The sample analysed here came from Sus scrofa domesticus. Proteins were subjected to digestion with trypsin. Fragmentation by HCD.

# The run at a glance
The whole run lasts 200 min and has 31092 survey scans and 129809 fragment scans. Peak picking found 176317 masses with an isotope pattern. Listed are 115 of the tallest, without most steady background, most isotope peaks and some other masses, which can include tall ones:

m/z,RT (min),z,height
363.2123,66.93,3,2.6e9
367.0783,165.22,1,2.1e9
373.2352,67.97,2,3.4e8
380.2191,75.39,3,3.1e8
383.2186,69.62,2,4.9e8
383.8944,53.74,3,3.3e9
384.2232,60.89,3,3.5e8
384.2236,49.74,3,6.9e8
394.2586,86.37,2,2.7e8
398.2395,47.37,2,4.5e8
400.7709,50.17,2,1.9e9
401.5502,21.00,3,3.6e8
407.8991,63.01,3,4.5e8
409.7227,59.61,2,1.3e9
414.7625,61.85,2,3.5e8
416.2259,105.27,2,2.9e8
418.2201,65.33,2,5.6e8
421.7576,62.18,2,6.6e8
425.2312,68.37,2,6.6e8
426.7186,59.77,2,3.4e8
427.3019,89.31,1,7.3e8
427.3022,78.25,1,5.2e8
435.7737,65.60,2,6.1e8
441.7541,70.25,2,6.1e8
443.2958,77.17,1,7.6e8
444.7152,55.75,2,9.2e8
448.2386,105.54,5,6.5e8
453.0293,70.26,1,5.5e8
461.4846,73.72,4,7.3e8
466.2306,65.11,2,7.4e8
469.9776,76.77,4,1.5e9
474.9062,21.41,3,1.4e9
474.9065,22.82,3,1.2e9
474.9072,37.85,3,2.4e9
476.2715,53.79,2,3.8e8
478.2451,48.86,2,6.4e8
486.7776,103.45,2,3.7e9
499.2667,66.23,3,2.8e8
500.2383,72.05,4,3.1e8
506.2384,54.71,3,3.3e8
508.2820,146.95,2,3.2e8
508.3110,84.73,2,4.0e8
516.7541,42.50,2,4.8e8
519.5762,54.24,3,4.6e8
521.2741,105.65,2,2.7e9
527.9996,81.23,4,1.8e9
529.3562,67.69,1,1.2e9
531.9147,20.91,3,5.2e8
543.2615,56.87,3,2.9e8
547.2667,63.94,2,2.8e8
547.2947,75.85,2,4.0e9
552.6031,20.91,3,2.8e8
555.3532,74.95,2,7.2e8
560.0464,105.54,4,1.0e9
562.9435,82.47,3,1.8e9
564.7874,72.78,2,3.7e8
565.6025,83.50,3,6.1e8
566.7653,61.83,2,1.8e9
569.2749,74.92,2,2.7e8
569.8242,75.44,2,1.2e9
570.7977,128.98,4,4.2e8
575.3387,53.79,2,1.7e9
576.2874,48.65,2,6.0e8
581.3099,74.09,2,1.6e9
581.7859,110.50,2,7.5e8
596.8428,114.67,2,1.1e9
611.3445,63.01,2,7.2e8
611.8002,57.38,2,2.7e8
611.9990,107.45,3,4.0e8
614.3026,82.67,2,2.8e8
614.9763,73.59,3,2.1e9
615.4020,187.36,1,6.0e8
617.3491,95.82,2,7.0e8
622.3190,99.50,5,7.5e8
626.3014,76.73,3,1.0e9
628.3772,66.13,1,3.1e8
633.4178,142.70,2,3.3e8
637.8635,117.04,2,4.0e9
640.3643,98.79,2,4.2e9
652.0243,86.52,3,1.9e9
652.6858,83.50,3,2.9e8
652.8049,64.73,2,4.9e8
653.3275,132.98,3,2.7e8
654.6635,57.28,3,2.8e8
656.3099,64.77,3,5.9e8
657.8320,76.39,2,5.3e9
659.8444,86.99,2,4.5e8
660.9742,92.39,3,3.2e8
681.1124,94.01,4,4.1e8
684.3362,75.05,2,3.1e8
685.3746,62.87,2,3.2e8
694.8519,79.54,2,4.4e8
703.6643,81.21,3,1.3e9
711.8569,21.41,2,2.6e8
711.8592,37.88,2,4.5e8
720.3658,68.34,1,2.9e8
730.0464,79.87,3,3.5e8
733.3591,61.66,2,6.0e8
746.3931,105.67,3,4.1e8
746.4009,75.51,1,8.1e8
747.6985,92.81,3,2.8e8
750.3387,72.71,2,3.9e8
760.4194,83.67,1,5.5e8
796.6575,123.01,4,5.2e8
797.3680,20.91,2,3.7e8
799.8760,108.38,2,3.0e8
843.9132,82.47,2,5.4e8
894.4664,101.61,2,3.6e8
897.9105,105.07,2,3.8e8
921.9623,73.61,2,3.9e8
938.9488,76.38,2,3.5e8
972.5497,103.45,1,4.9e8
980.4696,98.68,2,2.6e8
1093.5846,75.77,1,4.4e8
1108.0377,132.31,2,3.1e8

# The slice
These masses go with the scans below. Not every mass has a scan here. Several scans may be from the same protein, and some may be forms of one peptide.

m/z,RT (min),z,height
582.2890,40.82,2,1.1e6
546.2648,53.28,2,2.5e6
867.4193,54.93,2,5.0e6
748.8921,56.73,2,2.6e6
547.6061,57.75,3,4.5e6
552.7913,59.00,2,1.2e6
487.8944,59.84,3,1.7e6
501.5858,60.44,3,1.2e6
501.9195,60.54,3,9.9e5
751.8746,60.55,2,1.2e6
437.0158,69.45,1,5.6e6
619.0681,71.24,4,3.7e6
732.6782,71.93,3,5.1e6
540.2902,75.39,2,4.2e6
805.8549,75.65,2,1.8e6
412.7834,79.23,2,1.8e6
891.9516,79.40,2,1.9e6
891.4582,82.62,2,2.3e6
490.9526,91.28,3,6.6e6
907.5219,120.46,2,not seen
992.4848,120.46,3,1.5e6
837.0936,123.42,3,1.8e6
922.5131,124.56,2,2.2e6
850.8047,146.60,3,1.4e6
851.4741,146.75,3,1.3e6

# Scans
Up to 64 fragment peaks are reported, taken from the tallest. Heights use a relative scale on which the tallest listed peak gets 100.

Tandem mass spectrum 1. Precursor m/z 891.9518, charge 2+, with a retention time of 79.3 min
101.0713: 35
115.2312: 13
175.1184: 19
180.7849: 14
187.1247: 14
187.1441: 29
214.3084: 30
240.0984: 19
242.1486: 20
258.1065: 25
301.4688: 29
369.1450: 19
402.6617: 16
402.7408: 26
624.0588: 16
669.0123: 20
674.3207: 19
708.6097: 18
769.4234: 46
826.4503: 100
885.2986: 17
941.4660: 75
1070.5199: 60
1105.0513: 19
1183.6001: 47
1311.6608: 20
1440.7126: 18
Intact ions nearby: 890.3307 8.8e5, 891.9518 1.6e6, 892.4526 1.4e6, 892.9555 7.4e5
Match: TLQEQLEN(deam)GPNAQLAR - confident, 99%
Source protein: Ribosome-binding protein 1 (RRBP1, A0A0B8RVJ1)
Fragment ions: 101.0713: imm(Q), 175.1184: y1, 187.1441: a2, 240.0984: internal QE-18, 242.1486: internal LQ, 258.1065: internal QE, 769.4234: y7, 826.4503: y8, 1070.5199: y10, 1183.6001: y11, 1311.6608: y12, 1440.7126: y13

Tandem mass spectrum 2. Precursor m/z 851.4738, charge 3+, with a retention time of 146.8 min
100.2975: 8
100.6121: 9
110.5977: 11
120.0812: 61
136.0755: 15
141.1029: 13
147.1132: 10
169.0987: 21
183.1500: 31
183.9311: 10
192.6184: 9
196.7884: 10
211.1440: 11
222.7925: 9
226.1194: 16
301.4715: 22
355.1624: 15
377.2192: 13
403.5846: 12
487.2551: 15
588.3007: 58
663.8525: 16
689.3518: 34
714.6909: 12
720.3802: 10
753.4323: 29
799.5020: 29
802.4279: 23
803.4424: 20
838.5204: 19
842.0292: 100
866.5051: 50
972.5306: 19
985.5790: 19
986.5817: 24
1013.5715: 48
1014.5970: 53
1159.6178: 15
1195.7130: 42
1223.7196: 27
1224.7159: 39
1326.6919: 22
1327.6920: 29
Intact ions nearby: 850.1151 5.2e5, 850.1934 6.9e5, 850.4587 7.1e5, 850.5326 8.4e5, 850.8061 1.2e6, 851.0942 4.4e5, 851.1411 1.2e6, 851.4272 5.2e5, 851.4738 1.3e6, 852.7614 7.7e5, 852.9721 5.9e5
Match: ERPISLGIFPLPAGEGLLTPDTQK at M+3 - probable, 90%
Source protein: C-Jun-amino-terminal kinase-interacting protein 4 (SPAG9, A0A0B8RZ38)
Fragment ions: 120.0812: imm(F), 147.1132: y1, 226.1194: internal PAG, 355.1624: internal PAGE, 377.2192: b7^2+, 588.3007: y5, 663.8525: y13^2+, 689.3518: y6, 720.3802: y14^2+, 753.4323: b7, 802.4279: y7, 838.5204: a8, 866.5051: b8, 972.5306: y9, 985.5790: a9, 986.5817: a9 M+1, 1013.5715: b9, 1223.7196: b11, 1224.7159: b11 M+1, 1326.6919: y13, 1327.6920: y13 M+1

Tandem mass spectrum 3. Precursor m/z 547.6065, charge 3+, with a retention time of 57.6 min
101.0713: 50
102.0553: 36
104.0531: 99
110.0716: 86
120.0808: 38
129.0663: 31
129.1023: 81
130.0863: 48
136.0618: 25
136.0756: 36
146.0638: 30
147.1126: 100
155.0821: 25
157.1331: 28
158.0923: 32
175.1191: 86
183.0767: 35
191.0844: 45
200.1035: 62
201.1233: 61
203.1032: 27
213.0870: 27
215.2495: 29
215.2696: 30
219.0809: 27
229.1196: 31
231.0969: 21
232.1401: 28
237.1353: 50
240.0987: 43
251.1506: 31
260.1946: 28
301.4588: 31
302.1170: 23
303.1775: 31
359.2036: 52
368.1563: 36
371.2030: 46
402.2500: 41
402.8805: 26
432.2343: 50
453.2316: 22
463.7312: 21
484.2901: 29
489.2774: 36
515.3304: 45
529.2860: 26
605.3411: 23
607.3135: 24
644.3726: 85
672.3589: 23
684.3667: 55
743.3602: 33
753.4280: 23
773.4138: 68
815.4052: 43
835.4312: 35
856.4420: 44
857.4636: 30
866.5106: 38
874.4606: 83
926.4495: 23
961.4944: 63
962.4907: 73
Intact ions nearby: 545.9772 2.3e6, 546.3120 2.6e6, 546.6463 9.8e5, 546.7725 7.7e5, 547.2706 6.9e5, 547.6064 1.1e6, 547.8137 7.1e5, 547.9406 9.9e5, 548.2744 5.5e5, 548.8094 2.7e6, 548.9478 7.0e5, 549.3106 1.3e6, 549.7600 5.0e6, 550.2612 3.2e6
Match: AQEQQLQMAELHSK - probable, 90%
Source protein: Ribosome-binding protein 1 (RRBP1, A0A0B8RVJ1)
Fragment ions: 101.0713: imm(Q), 102.0553: imm(E), 104.0531: imm(M), 110.0716: imm(H), 129.1023: y1-18, 130.0863: y1-17, 147.1126: y1, 183.0767: b2-17, 200.1035: b2, 371.2030: y3, 484.2901: y4, 684.3667: y6, 815.4052: y7

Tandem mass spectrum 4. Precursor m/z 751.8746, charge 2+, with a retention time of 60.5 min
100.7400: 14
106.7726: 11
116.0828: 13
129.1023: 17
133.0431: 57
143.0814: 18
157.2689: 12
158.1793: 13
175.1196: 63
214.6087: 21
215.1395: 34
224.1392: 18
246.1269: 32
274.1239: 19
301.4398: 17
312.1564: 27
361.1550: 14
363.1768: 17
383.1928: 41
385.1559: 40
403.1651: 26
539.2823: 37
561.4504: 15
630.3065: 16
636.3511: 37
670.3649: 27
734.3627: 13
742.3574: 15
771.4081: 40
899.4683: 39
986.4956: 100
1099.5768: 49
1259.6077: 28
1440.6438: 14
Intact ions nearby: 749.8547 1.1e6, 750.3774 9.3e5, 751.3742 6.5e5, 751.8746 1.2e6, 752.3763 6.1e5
Match: ELC(cam)LSQTSHASLR at M+1 - confident, 99%
Source protein: Ribosome-binding protein 1 (RRBP1, A0A0B8RVJ1)
Fragment ions: 133.0431: imm(C(cam)), 175.1196: y1, 215.1395: a2, 361.1550: internal C(cam)LS, 385.1559: b3-18, 403.1651: b3, 630.3065: y11^2+, 670.3649: y6, 742.3574: precursor-18^2+, 771.4081: y7, 899.4683: y8, 986.4956: y9, 1099.5768: y10, 1259.6077: y11

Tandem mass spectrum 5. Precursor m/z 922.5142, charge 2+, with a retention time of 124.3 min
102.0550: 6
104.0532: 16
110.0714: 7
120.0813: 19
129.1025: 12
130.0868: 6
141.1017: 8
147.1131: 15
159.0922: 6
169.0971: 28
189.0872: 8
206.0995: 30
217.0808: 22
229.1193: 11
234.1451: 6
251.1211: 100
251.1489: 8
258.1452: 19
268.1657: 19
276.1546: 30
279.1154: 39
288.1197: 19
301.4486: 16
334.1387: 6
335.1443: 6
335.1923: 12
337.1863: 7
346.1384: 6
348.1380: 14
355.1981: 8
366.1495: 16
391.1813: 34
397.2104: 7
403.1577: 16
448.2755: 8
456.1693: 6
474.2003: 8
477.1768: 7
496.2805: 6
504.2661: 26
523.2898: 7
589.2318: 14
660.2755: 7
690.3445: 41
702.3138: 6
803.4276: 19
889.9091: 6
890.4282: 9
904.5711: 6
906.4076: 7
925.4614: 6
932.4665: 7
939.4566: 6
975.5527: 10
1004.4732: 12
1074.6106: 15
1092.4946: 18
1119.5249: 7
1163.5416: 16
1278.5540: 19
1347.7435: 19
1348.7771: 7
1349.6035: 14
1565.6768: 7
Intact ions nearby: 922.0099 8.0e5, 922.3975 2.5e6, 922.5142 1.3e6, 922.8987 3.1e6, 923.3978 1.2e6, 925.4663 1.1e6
Match: VEPAVSSVVNSVQVLTSK at M+1 - probable, 90%
Source protein: Ribosome-binding protein 1 (RRBP1, A0A0B8RVJ1)
Fragment ions: 102.0550: imm(E), 129.1025: y1-18, 130.0868: y1-17, 147.1131: y1, 229.1193: b2, 234.1451: y2, 335.1923: y3, 397.2104: b4, 448.2755: y4, 496.2805: b5, 975.5527: y9, 1074.6106: y10, 1347.7435: y13

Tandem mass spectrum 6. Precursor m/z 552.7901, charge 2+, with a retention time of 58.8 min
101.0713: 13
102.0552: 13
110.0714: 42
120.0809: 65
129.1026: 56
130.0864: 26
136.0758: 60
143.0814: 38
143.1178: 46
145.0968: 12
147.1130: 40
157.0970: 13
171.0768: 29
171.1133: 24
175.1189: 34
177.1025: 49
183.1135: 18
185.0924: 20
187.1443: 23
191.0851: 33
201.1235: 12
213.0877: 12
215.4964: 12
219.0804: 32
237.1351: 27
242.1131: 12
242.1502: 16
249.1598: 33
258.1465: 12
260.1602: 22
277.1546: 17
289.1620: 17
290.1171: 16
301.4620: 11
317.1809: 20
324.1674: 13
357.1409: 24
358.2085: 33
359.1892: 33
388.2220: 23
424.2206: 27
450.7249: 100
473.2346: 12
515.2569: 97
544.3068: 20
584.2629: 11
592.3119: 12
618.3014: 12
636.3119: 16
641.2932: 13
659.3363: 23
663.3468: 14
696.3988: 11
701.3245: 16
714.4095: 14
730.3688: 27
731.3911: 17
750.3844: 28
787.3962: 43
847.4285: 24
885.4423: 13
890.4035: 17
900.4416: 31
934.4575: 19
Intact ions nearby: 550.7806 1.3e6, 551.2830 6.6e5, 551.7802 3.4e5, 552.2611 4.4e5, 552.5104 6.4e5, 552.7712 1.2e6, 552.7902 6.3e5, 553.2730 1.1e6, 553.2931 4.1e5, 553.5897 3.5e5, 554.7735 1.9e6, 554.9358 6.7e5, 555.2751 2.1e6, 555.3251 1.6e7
Match: AVSPSASNMLK - confident, 99%
Source protein: Cysteine rich secretory protein 3 (CRISP3, A0A8D1PUK4)
Fragment ions: 129.1026: y1-18, 130.0864: y1-17, 143.1178: a2, 147.1130: y1, 171.1133: b2, 258.1465: b3, 424.2206: y8^2+, 592.3119: y5, 663.3468: y6, 750.3844: y7, 847.4285: y8, 934.4575: y9

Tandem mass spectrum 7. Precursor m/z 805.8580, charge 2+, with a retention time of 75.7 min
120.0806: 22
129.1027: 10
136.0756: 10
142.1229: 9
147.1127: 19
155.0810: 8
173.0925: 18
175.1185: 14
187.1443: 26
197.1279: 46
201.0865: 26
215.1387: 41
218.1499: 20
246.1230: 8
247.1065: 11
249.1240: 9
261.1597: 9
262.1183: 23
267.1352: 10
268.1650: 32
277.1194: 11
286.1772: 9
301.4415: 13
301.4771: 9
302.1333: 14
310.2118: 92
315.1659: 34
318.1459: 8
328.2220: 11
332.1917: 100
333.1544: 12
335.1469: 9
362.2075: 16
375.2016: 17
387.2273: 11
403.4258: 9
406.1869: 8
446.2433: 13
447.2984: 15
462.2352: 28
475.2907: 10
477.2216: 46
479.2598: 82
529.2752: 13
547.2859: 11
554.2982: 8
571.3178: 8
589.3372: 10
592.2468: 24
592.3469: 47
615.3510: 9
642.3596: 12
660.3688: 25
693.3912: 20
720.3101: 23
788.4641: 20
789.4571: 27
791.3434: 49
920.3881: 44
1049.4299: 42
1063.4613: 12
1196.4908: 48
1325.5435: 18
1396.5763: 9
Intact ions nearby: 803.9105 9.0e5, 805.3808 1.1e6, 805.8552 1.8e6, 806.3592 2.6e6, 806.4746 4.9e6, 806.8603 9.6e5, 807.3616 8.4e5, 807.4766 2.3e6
Match: LTAEFEEAQDAAC(cam)R - confident, 99%
Source protein: Ribosome-binding protein 1 (RRBP1, A0A0B8RVJ1)
Fragment ions: 120.0806: imm(F), 175.1185: y1, 187.1443: a2, 197.1279: b2-18, 215.1387: b2, 268.1650: b3-18, 286.1772: b3, 302.1333: internal TAE, 335.1469: y2, 406.1869: y3, 477.2216: y4, 592.2468: y5, 720.3101: y6, 791.3434: y7, 920.3881: y8, 1049.4299: y9, 1196.4908: y10, 1325.5435: y11, 1396.5763: y12

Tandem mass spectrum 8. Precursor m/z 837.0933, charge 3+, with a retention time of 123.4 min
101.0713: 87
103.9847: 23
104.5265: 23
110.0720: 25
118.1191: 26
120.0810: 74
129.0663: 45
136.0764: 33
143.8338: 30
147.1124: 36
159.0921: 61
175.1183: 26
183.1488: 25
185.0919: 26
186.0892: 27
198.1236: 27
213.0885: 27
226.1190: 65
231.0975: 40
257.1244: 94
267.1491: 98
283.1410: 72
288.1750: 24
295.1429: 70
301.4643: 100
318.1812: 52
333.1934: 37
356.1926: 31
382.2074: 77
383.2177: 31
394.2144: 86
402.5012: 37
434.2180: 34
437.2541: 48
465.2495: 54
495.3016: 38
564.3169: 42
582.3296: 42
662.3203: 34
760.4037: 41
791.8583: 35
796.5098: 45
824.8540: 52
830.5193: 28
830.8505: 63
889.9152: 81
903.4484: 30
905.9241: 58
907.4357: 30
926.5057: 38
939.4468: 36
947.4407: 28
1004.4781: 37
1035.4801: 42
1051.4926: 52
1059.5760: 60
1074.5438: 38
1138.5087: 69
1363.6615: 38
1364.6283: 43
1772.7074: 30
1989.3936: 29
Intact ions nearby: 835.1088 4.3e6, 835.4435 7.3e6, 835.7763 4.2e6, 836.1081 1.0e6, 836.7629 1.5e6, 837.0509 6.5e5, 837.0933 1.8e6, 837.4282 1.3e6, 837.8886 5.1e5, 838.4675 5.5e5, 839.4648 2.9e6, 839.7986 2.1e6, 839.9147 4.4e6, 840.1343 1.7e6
Match: FFVAVPGQVISPQSGSSGTDLTADK at M+1 - probable, 85%; something else - unlikely, 15%
Source protein: C-Jun-amino-terminal kinase-interacting protein 4 (SPAG9, A0A0B8RZ38)
Fragment ions: 101.0713: imm(Q), 120.0810: imm(F), 147.1124: y1, 267.1491: a2, 283.1410: internal PGQ, 295.1429: b2, 318.1812: internal FVA, 382.2074: internal VPGQ, 394.2144: b3, 434.2180: y4, 437.2541: a4, 465.2495: b4, 564.3169: b5, 907.4357: y9, 1051.4926: y11, 1138.5087: y12

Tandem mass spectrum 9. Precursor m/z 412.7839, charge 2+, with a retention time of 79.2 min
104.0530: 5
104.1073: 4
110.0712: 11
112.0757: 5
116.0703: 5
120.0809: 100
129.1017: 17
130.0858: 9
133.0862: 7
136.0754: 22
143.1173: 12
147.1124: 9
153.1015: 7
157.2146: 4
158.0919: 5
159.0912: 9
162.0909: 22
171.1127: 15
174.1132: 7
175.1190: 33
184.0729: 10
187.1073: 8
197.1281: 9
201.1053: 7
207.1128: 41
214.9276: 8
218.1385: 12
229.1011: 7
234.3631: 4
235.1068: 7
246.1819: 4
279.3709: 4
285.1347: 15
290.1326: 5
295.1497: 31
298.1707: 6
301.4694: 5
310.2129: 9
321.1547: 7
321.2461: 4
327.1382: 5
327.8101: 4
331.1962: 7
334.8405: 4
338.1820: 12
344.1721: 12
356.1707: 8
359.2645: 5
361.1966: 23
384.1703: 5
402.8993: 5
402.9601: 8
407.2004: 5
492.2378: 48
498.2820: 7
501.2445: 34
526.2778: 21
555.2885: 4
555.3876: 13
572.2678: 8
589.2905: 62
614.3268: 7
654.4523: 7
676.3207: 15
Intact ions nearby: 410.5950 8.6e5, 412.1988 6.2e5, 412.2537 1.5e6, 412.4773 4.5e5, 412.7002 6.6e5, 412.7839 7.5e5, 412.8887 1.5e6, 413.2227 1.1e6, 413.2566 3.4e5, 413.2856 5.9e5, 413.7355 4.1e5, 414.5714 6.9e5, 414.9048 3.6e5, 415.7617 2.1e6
Match: VAVPVLVK - probable, 90%
Source protein: Thyroid nuclear factor 1 (NKX2-1, A0A4X1TCH0)
Fragment ions: 129.1017: y1-18, 130.0858: y1-17, 143.1173: a2, 147.1124: y1, 153.1015: b2-18, 171.1127: b2, 246.1819: y2, 359.2645: y3, 555.3876: y5, 654.4523: y6

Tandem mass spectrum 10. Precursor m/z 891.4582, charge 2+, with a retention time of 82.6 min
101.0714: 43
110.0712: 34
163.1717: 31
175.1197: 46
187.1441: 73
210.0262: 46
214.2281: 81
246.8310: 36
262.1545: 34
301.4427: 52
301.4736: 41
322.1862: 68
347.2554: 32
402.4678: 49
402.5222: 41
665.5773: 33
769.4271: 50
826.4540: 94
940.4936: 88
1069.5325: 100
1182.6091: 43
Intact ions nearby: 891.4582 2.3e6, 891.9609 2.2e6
Against scan 1, this peptide measures about 0.99 Da lighter. The peaks in common include that scan's y1, y7 and y8. Moved by the same mass: scan 1's y10 to 1069.5325, y11 to 1182.6091.
Match: TLQEQLENGPNAQLAR - probable, 90%
Source protein: Ribosome-binding protein 1 (RRBP1, A0A0B8RVJ1)
Fragment ions: 101.0714: imm(Q), 175.1197: y1, 187.1441: a2, 769.4271: y7, 826.4540: y8, 940.4936: y9, 1069.5325: y10, 1182.6091: y11

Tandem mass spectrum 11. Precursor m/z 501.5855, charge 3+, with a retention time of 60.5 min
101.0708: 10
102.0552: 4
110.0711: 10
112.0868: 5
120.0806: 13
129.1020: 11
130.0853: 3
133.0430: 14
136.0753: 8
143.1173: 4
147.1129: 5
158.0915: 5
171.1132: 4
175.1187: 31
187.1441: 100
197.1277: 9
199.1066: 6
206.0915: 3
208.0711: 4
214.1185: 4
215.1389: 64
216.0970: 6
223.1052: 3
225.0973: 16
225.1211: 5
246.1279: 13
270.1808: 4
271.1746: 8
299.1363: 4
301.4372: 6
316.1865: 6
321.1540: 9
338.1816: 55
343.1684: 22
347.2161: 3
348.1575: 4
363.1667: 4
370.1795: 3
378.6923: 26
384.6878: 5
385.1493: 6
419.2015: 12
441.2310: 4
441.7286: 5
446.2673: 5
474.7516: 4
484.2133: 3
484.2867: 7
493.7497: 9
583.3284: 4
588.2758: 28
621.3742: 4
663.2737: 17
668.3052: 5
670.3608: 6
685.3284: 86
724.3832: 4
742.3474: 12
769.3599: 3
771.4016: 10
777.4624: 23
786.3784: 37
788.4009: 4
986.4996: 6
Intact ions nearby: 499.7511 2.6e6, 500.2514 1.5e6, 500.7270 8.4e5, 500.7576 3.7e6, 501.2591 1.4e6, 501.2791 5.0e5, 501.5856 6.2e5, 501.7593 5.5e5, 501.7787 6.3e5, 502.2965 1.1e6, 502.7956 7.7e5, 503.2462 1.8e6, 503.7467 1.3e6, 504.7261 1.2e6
Match: ELC(cam)LSQTSHASLR at M+1 - confident, 99%
Source protein: Ribosome-binding protein 1 (RRBP1, A0A0B8RVJ1)
Fragment ions: 101.0708: imm(Q), 102.0552: a1, 110.0711: imm(H), 112.0868: imm(R-17), 133.0430: imm(C(cam)), 158.0915: y1-17, 175.1187: y1, 215.1389: a2, 225.1211: b2-18, 271.1746: y2-17, 385.1493: b3-18, 441.2310: y8-18^2+, 441.7286: y8-17^2+, 446.2673: y4, 493.7497: y9^2+, 583.3284: y5, 670.3608: y6, 771.4016: y7, 986.4996: y9

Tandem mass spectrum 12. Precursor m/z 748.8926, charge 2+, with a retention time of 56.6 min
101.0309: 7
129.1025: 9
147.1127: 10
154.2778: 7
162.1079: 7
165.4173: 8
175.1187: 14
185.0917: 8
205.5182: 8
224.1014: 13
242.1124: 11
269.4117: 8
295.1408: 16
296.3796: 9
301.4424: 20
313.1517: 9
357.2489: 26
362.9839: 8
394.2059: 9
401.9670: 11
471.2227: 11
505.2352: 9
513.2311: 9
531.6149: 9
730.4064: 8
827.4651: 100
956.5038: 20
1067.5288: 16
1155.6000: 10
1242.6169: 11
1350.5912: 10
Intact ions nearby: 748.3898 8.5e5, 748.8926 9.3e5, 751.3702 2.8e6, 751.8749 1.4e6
Match: VGPSAQEPGSQTPLK at M+1 - confident, 99%
Source protein: C-Jun-amino-terminal kinase-interacting protein 4 (SPAG9, A0A0B8RZ38)
Fragment ions: 129.1025: a2, 147.1127: y1, 185.0917: internal PS, 224.1014: internal GPS-18, 242.1124: internal GPS, 313.1517: internal GPSA, 357.2489: y3, 394.2059: b5-18, 471.2227: internal PGSQT, 513.2311: internal PSAQE, 730.4064: y7, 827.4651: y8, 956.5038: y9, 1067.5288: y10-17, 1155.6000: y11

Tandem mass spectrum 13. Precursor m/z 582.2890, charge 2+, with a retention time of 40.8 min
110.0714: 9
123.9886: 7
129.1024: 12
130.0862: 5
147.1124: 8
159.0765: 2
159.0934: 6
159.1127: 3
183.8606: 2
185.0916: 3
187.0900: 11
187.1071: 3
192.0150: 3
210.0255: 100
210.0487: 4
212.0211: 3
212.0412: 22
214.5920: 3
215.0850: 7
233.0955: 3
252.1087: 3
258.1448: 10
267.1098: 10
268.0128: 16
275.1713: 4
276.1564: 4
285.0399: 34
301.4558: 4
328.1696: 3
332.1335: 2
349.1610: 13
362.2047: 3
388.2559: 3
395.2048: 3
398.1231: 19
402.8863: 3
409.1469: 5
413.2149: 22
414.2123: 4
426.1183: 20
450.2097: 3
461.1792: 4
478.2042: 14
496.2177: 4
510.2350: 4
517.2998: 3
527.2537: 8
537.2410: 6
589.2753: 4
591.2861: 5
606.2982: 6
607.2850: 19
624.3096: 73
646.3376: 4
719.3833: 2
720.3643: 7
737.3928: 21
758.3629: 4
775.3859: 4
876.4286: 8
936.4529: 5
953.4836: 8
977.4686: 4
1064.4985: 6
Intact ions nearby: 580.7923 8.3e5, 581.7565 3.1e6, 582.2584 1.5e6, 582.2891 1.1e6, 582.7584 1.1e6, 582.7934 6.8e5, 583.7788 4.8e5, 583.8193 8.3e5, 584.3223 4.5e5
Match: VSTTEEELQK - probable, 90%
Source protein: Ribosome-binding protein 1 (RRBP1, A0A0B8RVJ1)
Fragment ions: 129.1024: y1-18, 130.0862: y1-17, 147.1124: y1, 159.1127: a2, 187.1071: b2, 258.1448: y2-17, 275.1713: y2, 388.2559: y3, 517.2998: y4, 646.3376: y5, 758.3629: y6-17, 775.3859: y6, 876.4286: y7, 977.4686: y8, 1064.4985: y9

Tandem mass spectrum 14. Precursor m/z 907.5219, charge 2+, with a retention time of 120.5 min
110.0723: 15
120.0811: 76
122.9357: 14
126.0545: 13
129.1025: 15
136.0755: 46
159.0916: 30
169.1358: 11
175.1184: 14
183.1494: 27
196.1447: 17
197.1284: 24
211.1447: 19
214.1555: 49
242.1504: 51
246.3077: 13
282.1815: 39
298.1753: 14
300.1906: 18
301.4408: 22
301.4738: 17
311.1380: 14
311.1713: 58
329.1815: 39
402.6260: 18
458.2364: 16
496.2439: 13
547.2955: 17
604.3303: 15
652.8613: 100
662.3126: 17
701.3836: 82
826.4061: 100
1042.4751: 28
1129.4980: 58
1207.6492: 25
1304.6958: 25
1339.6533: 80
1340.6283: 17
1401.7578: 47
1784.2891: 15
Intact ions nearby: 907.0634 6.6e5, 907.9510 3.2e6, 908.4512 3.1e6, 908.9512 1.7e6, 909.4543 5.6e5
Match: LSVLPPPQGPAPIPFQR - probable, 90%
Source protein: Epidermal growth factor receptor kinase substrate 8-like protein 2 (EPS8L2, A0A5G2QJE4)
Fragment ions: 120.0811: imm(F), 175.1184: y1, 282.1815: b3-18, 300.1906: b3, 547.2955: y4, 604.3303: y11^2+, 652.8613: y12^2+, 701.3836: y13^2+, 1207.6492: y11, 1304.6958: y12, 1401.7578: y13

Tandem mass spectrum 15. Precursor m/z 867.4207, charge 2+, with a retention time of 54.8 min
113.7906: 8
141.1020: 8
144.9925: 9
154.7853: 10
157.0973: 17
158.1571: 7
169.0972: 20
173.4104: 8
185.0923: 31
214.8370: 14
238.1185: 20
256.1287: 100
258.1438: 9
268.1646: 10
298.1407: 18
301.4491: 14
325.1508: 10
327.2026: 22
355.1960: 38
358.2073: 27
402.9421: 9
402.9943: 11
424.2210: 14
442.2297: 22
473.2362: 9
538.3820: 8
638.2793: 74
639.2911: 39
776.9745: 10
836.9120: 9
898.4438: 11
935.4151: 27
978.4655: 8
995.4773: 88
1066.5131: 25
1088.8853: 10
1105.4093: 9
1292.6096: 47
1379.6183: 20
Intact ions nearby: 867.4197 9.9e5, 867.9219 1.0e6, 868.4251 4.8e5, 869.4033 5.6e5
Match: SPAVSPEAPPAEQDPNK - confident, 99%
Source protein: Ribosome-binding protein 1 (RRBP1, A0A0B8RVJ1)
Fragment ions: 141.1020: internal PA-28, 157.0973: a2, 169.0972: internal PA, 185.0923: b2, 238.1185: b3-18, 256.1287: b3, 258.1438: internal AVS, 268.1646: internal PAV, 298.1407: internal PEA, 327.2026: a4, 355.1960: b4, 358.2073: y3, 424.2210: b5-18, 442.2297: b5, 473.2362: y4, 638.2793: internal PPAEQD, 995.4773: y9, 1066.5131: y10, 1292.6096: y12

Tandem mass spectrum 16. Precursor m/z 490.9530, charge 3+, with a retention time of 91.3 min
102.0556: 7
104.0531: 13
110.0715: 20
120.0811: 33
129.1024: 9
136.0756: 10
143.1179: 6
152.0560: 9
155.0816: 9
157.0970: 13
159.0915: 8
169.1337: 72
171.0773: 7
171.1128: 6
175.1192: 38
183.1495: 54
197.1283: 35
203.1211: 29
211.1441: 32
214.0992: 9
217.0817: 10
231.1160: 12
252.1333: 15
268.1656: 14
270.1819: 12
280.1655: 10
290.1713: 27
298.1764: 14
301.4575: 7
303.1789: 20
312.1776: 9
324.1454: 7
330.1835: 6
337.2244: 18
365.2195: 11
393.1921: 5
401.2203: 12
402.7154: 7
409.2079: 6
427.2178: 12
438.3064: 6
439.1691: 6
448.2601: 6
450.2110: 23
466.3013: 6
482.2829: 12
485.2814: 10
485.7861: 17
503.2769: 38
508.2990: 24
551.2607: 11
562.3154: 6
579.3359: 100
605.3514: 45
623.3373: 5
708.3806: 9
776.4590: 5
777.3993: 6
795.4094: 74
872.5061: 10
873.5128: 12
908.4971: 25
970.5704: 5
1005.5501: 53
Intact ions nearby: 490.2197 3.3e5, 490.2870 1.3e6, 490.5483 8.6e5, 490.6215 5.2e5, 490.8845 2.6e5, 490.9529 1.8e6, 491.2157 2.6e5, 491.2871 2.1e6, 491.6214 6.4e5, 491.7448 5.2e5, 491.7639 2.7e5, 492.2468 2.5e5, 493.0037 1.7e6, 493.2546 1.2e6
Match: VGLPVPLSEPGIHR - confident, 99%
Source protein: Epidermal growth factor receptor kinase substrate 8-like protein 2 (EPS8L2, A0A5G2QJE4)
Fragment ions: 102.0556: imm(E), 110.0715: imm(H), 129.1024: a2, 143.1179: internal GL-28, 155.0816: internal PG, 157.0970: b2, 169.1337: internal PV-28, 171.1128: internal GL, 175.1192: y1, 183.1495: internal LP-28, 197.1283: internal PV, 211.1441: internal LP, 217.0817: internal SE, 268.1656: internal GLP, 270.1819: b3, 280.1655: internal PLS-18, 290.1713: y5^2+, 298.1764: internal PLS, 312.1776: y2, 427.2178: internal PLSE, 438.3064: a5, 466.3013: b5, 482.2829: y4, 485.2814: precursor-17^3+, 503.2769: y9^2+, 579.3359: y5, 623.3373: internal PVPLSE, 708.3806: y6, 777.3993: y7-18, 795.4094: y7, 908.4971: y8, 1005.5501: y9

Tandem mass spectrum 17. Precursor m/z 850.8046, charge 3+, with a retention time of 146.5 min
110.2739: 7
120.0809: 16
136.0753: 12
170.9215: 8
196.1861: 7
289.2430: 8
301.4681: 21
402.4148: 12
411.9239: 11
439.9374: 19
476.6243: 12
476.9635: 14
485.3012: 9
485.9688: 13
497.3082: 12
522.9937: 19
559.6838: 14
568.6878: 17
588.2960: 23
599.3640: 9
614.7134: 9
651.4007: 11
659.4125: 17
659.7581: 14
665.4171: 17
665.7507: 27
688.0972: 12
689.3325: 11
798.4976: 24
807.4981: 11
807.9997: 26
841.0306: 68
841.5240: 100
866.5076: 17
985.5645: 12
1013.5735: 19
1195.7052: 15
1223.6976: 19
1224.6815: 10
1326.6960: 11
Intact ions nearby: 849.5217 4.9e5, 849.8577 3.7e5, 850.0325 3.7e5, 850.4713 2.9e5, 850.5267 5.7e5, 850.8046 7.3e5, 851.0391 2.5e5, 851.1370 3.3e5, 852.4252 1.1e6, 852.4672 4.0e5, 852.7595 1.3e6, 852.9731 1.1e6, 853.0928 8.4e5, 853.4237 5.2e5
Match: ERPISLGIFPLPAGEGLLTPDTQK at M+1 - possible, 60%; something else - possible, 40%
Source protein: C-Jun-amino-terminal kinase-interacting protein 4 (SPAG9, A0A0B8RZ38), if the peptide is right
Fragment ions: 120.0809: imm(F), 588.2960: y5, 866.5076: b8, 1013.5735: b9, 1223.6976: b11, 1326.6960: y13

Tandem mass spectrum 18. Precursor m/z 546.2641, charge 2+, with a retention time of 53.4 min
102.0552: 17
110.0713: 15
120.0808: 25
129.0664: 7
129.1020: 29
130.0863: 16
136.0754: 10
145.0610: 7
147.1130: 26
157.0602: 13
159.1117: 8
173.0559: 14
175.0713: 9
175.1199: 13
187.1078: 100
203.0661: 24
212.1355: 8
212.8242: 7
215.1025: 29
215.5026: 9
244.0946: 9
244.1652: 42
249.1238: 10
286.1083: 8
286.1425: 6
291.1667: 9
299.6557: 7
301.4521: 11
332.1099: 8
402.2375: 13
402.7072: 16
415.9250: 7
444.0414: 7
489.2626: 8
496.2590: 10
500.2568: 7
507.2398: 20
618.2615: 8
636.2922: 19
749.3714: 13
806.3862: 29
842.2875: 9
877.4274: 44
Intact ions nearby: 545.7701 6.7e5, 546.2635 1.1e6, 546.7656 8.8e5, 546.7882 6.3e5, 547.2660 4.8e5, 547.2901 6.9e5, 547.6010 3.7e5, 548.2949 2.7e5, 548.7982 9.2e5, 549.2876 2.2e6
Match: DVAGLESEGSK - confident, 99%
Source protein: C-Jun-amino-terminal kinase-interacting protein 4 (SPAG9, A0A0B8RZ38)
Fragment ions: 102.0552: imm(E), 129.0664: internal AG, 129.1020: y1-18, 130.0863: y1-17, 145.0610: internal GS, 147.1130: y1, 187.1078: a2, 215.1025: b2, 286.1425: b3, 291.1667: y3, 507.2398: y5, 618.2615: y6-18, 636.2922: y6, 749.3714: y7, 806.3862: y8, 877.4274: y9

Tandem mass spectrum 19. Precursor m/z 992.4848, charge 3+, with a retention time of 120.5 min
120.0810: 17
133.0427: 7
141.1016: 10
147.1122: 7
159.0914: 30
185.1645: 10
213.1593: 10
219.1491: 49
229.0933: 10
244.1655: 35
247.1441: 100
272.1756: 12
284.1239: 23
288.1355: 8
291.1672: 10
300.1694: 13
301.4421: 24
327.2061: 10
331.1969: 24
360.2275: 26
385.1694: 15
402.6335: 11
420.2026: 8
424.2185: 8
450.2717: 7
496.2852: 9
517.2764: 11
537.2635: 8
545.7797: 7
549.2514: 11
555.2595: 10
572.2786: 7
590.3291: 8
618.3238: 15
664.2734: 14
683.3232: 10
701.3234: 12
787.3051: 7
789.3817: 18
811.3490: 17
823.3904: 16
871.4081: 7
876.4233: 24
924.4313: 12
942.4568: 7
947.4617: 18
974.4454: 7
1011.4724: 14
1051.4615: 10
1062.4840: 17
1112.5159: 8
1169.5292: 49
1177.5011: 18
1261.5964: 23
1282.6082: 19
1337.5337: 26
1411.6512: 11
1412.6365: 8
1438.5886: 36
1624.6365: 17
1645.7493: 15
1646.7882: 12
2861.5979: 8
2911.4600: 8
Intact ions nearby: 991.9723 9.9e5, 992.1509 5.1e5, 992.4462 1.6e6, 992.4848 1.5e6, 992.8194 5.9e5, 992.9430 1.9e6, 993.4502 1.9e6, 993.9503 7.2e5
Match: ATTPASTAASDVAAIPADTPLNEDNEGFVK at M+2 - possible, 60%; something else - possible, 40%
Source protein: C-Jun-amino-terminal kinase-interacting protein 4 (SPAG9, A0A0B8RZ38), if the peptide is right
Fragment ions: 120.0810: imm(F), 147.1122: y1, 424.2185: b5-18, 450.2717: y4, 683.3232: b8-18, 823.3904: y15^2+, 871.4081: y16-17^2+, 942.4568: y18-17^2+, 974.4454: b11, 1051.4615: y9, 1261.5964: y11, 1645.7493: y15

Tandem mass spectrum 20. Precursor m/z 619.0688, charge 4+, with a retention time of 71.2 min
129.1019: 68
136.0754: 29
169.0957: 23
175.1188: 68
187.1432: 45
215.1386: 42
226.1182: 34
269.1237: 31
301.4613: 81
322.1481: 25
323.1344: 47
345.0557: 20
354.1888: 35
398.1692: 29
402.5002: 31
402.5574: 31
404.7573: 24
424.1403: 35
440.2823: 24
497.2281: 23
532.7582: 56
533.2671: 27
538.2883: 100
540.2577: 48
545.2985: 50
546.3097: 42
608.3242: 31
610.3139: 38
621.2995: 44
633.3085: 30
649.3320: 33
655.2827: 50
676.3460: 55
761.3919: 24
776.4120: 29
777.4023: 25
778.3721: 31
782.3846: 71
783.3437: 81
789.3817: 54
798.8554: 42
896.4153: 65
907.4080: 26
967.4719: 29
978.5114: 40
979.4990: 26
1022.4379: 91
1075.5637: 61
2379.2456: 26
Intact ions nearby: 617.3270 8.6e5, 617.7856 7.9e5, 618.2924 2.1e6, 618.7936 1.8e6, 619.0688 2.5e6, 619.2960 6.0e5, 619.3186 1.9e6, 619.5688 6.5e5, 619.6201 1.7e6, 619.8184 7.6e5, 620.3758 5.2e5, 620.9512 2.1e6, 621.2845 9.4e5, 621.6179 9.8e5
Match: HGPISEPAPQGDVLPPVSSPQAHR - probable, 90%
Source protein: Epidermal growth factor receptor kinase substrate 8-like protein 2 (EPS8L2, A0A5G2QJE4)
Fragment ions: 175.1188: y1, 398.1692: internal PQGD, 538.2883: y10^2+, 608.3242: y5, 621.2995: b6, 761.3919: a8, 782.3846: y7, 789.3817: b8, 978.5114: y9, 1075.5637: y10

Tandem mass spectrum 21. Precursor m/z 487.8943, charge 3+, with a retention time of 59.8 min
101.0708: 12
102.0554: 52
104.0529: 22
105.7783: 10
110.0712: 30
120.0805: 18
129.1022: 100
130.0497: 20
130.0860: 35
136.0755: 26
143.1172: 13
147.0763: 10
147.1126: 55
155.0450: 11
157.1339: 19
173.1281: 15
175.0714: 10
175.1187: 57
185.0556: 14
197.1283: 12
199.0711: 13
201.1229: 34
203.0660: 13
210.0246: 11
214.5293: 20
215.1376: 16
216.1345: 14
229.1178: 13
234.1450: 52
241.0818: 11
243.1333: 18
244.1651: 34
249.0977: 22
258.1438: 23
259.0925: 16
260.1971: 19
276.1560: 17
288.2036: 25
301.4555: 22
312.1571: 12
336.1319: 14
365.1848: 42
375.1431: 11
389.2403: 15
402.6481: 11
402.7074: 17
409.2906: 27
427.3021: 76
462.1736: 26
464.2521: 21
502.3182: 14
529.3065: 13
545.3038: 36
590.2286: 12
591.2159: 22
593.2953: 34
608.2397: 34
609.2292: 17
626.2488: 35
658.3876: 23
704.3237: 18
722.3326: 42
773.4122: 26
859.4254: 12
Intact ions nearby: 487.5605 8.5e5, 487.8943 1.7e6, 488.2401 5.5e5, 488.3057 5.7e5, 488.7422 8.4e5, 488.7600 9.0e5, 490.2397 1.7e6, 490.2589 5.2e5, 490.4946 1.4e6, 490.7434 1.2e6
Match: QHSGSELEEVMSK at M+1 - confident, 99%
Source protein: Epidermal growth factor receptor kinase substrate 8-like protein 2 (EPS8L2, A0A5G2QJE4)
Fragment ions: 101.0708: a1, 102.0554: imm(E), 104.0529: imm(M), 110.0712: imm(H), 129.1022: y1-18, 130.0860: y1-17, 147.1126: y1, 216.1345: y2-18, 234.1450: y2, 249.0977: b2-17, 336.1319: b3-17, 365.1848: y3, 464.2521: y4, 593.2953: y5, 608.2397: b6-18, 609.2292: b6-17, 626.2488: b6, 704.3237: y6-18, 722.3326: y6

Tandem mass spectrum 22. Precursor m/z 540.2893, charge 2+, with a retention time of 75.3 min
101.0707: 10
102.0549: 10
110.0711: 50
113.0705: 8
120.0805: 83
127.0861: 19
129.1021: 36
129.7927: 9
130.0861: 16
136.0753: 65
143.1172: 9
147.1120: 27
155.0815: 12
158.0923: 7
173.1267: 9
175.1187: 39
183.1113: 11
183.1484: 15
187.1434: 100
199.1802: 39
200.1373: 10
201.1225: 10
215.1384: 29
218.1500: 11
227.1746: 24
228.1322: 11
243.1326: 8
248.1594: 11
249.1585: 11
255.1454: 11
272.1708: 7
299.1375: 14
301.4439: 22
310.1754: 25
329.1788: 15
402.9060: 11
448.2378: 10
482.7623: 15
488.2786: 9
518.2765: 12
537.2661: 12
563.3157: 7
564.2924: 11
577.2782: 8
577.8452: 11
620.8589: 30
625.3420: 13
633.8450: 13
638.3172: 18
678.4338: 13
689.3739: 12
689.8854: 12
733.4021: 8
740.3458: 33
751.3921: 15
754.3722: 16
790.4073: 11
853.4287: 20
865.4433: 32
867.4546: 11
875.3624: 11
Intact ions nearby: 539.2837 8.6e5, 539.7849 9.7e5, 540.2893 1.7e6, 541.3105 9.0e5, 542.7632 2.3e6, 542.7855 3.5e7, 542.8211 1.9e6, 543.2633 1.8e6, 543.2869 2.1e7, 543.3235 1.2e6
Match: TLNLTSMATK - confident, 99%
Source protein: LIM domain 7 (A0A4X1VCM8)
Fragment ions: 129.1021: y1-18, 130.0861: y1-17, 147.1120: y1, 187.1434: a2, 215.1384: b2, 248.1594: y2, 329.1788: b3, 537.2661: y5, 638.3172: y6, 751.3921: y7, 865.4433: y8

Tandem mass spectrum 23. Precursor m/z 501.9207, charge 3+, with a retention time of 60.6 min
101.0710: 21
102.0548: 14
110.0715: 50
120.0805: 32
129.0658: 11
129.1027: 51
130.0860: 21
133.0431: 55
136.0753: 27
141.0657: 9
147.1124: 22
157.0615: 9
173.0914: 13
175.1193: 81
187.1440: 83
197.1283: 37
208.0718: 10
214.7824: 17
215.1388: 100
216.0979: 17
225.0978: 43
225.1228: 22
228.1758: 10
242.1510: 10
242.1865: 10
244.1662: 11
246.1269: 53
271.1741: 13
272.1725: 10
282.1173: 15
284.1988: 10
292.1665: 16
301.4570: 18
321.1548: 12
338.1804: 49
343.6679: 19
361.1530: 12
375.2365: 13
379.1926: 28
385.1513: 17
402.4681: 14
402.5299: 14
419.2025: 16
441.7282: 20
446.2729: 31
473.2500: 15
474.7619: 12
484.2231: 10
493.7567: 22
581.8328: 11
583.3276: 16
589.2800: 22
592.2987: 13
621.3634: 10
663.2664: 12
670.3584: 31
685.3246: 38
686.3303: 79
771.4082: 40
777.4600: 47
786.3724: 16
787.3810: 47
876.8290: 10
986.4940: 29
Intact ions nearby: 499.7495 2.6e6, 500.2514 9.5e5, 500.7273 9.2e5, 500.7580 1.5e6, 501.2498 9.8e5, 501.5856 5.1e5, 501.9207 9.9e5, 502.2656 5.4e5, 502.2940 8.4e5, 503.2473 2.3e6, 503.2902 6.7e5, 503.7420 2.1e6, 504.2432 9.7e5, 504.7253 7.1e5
Match: ELC(cam)LSQTSHASLR at M+2 - confident, 99%
Source protein: Ribosome-binding protein 1 (RRBP1, A0A0B8RVJ1)
Fragment ions: 101.0710: imm(Q), 102.0548: a1, 110.0715: imm(H), 133.0431: imm(C(cam)), 175.1193: y1, 215.1388: a2, 225.1228: b2-18, 271.1741: y2-17, 292.1665: y5^2+, 361.1530: internal C(cam)LS, 375.2365: y3, 385.1513: b3-18, 441.7282: y8-17^2+, 446.2729: y4, 493.7567: y9^2+, 583.3276: y5, 670.3584: y6, 771.4082: y7, 986.4940: y9

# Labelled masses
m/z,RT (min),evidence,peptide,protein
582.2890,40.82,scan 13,VSTTEEELQK,RRBP1
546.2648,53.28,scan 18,DVAGLESEGSK,SPAG9
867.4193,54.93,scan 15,SPAVSPEAPPAEQDPNK,RRBP1
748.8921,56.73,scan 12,VGPSAQEPGSQTPLK at M+1,SPAG9
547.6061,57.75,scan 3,AQEQQLQMAELHSK,RRBP1
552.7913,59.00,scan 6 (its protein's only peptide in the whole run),AVSPSASNMLK,CRISP3 (rests on one peptide)
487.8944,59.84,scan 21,QHSGSELEEVMSK at M+1,EPS8L2
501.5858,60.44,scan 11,ELC(cam)LSQTSHASLR at M+1,RRBP1
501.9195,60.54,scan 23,ELC(cam)LSQTSHASLR at M+2,RRBP1
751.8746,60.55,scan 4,ELC(cam)LSQTSHASLR at M+1,RRBP1
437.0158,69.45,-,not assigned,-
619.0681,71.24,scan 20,HGPISEPAPQGDVLPPVSSPQAHR,EPS8L2
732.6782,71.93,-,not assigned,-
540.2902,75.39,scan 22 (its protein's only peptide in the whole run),TLNLTSMATK,LIM domain 7 (A0A4X1VCM8) (rests on one peptide)
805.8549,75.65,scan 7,LTAEFEEAQDAAC(cam)R,RRBP1
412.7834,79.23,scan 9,VAVPVLVK,NKX2-1
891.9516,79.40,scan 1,TLQEQLEN(deam)GPNAQLAR,RRBP1
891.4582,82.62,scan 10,TLQEQLENGPNAQLAR,RRBP1
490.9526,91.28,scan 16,VGLPVPLSEPGIHR,EPS8L2
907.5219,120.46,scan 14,LSVLPPPQGPAPIPFQR,EPS8L2
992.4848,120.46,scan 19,ATTPASTAASDVAAIPADTPLNEDNEGFVK at M+2 (uncertain),"SPAG9, if the peptide is right"
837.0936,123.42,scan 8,FFVAVPGQVISPQSGSSGTDLTADK at M+1,SPAG9
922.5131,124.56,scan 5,VEPAVSSVVNSVQVLTSK at M+1,RRBP1
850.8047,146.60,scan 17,ERPISLGIFPLPAGEGLLTPDTQK at M+1 (uncertain),"SPAG9, if the peptide is right"
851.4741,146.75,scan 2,ERPISLGIFPLPAGEGLLTPDTQK at M+3,SPAG9

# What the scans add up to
- Scans 1, 3, 4, 5, 7, 10, 11, 13, 15 and 23: 7 peptides of Ribosome-binding protein 1 (RRBP1, A0A0B8RVJ1). These scans cover residues 149-166, 874-889, 982-994, 1000-1013, 1248-1257, 1361-1377 and 1399-1412 of its 1497 residues.
- Scans 2, 8, 12 and 18: 4 peptides of C-Jun-amino-terminal kinase-interacting protein 4 (SPAG9, A0A0B8RZ38). These scans cover residues 199-222, 715-725 and 1228-1267 of its 1321 residues. Scans 17 and 19 may belong here too.
- Scans 14, 16, 20 and 21: 4 peptides of Epidermal growth factor receptor kinase substrate 8-like protein 2 (EPS8L2, A0A5G2QJE4). These scans cover residues 381-397, 409-422, 648-671 and 873-885 of its 898 residues.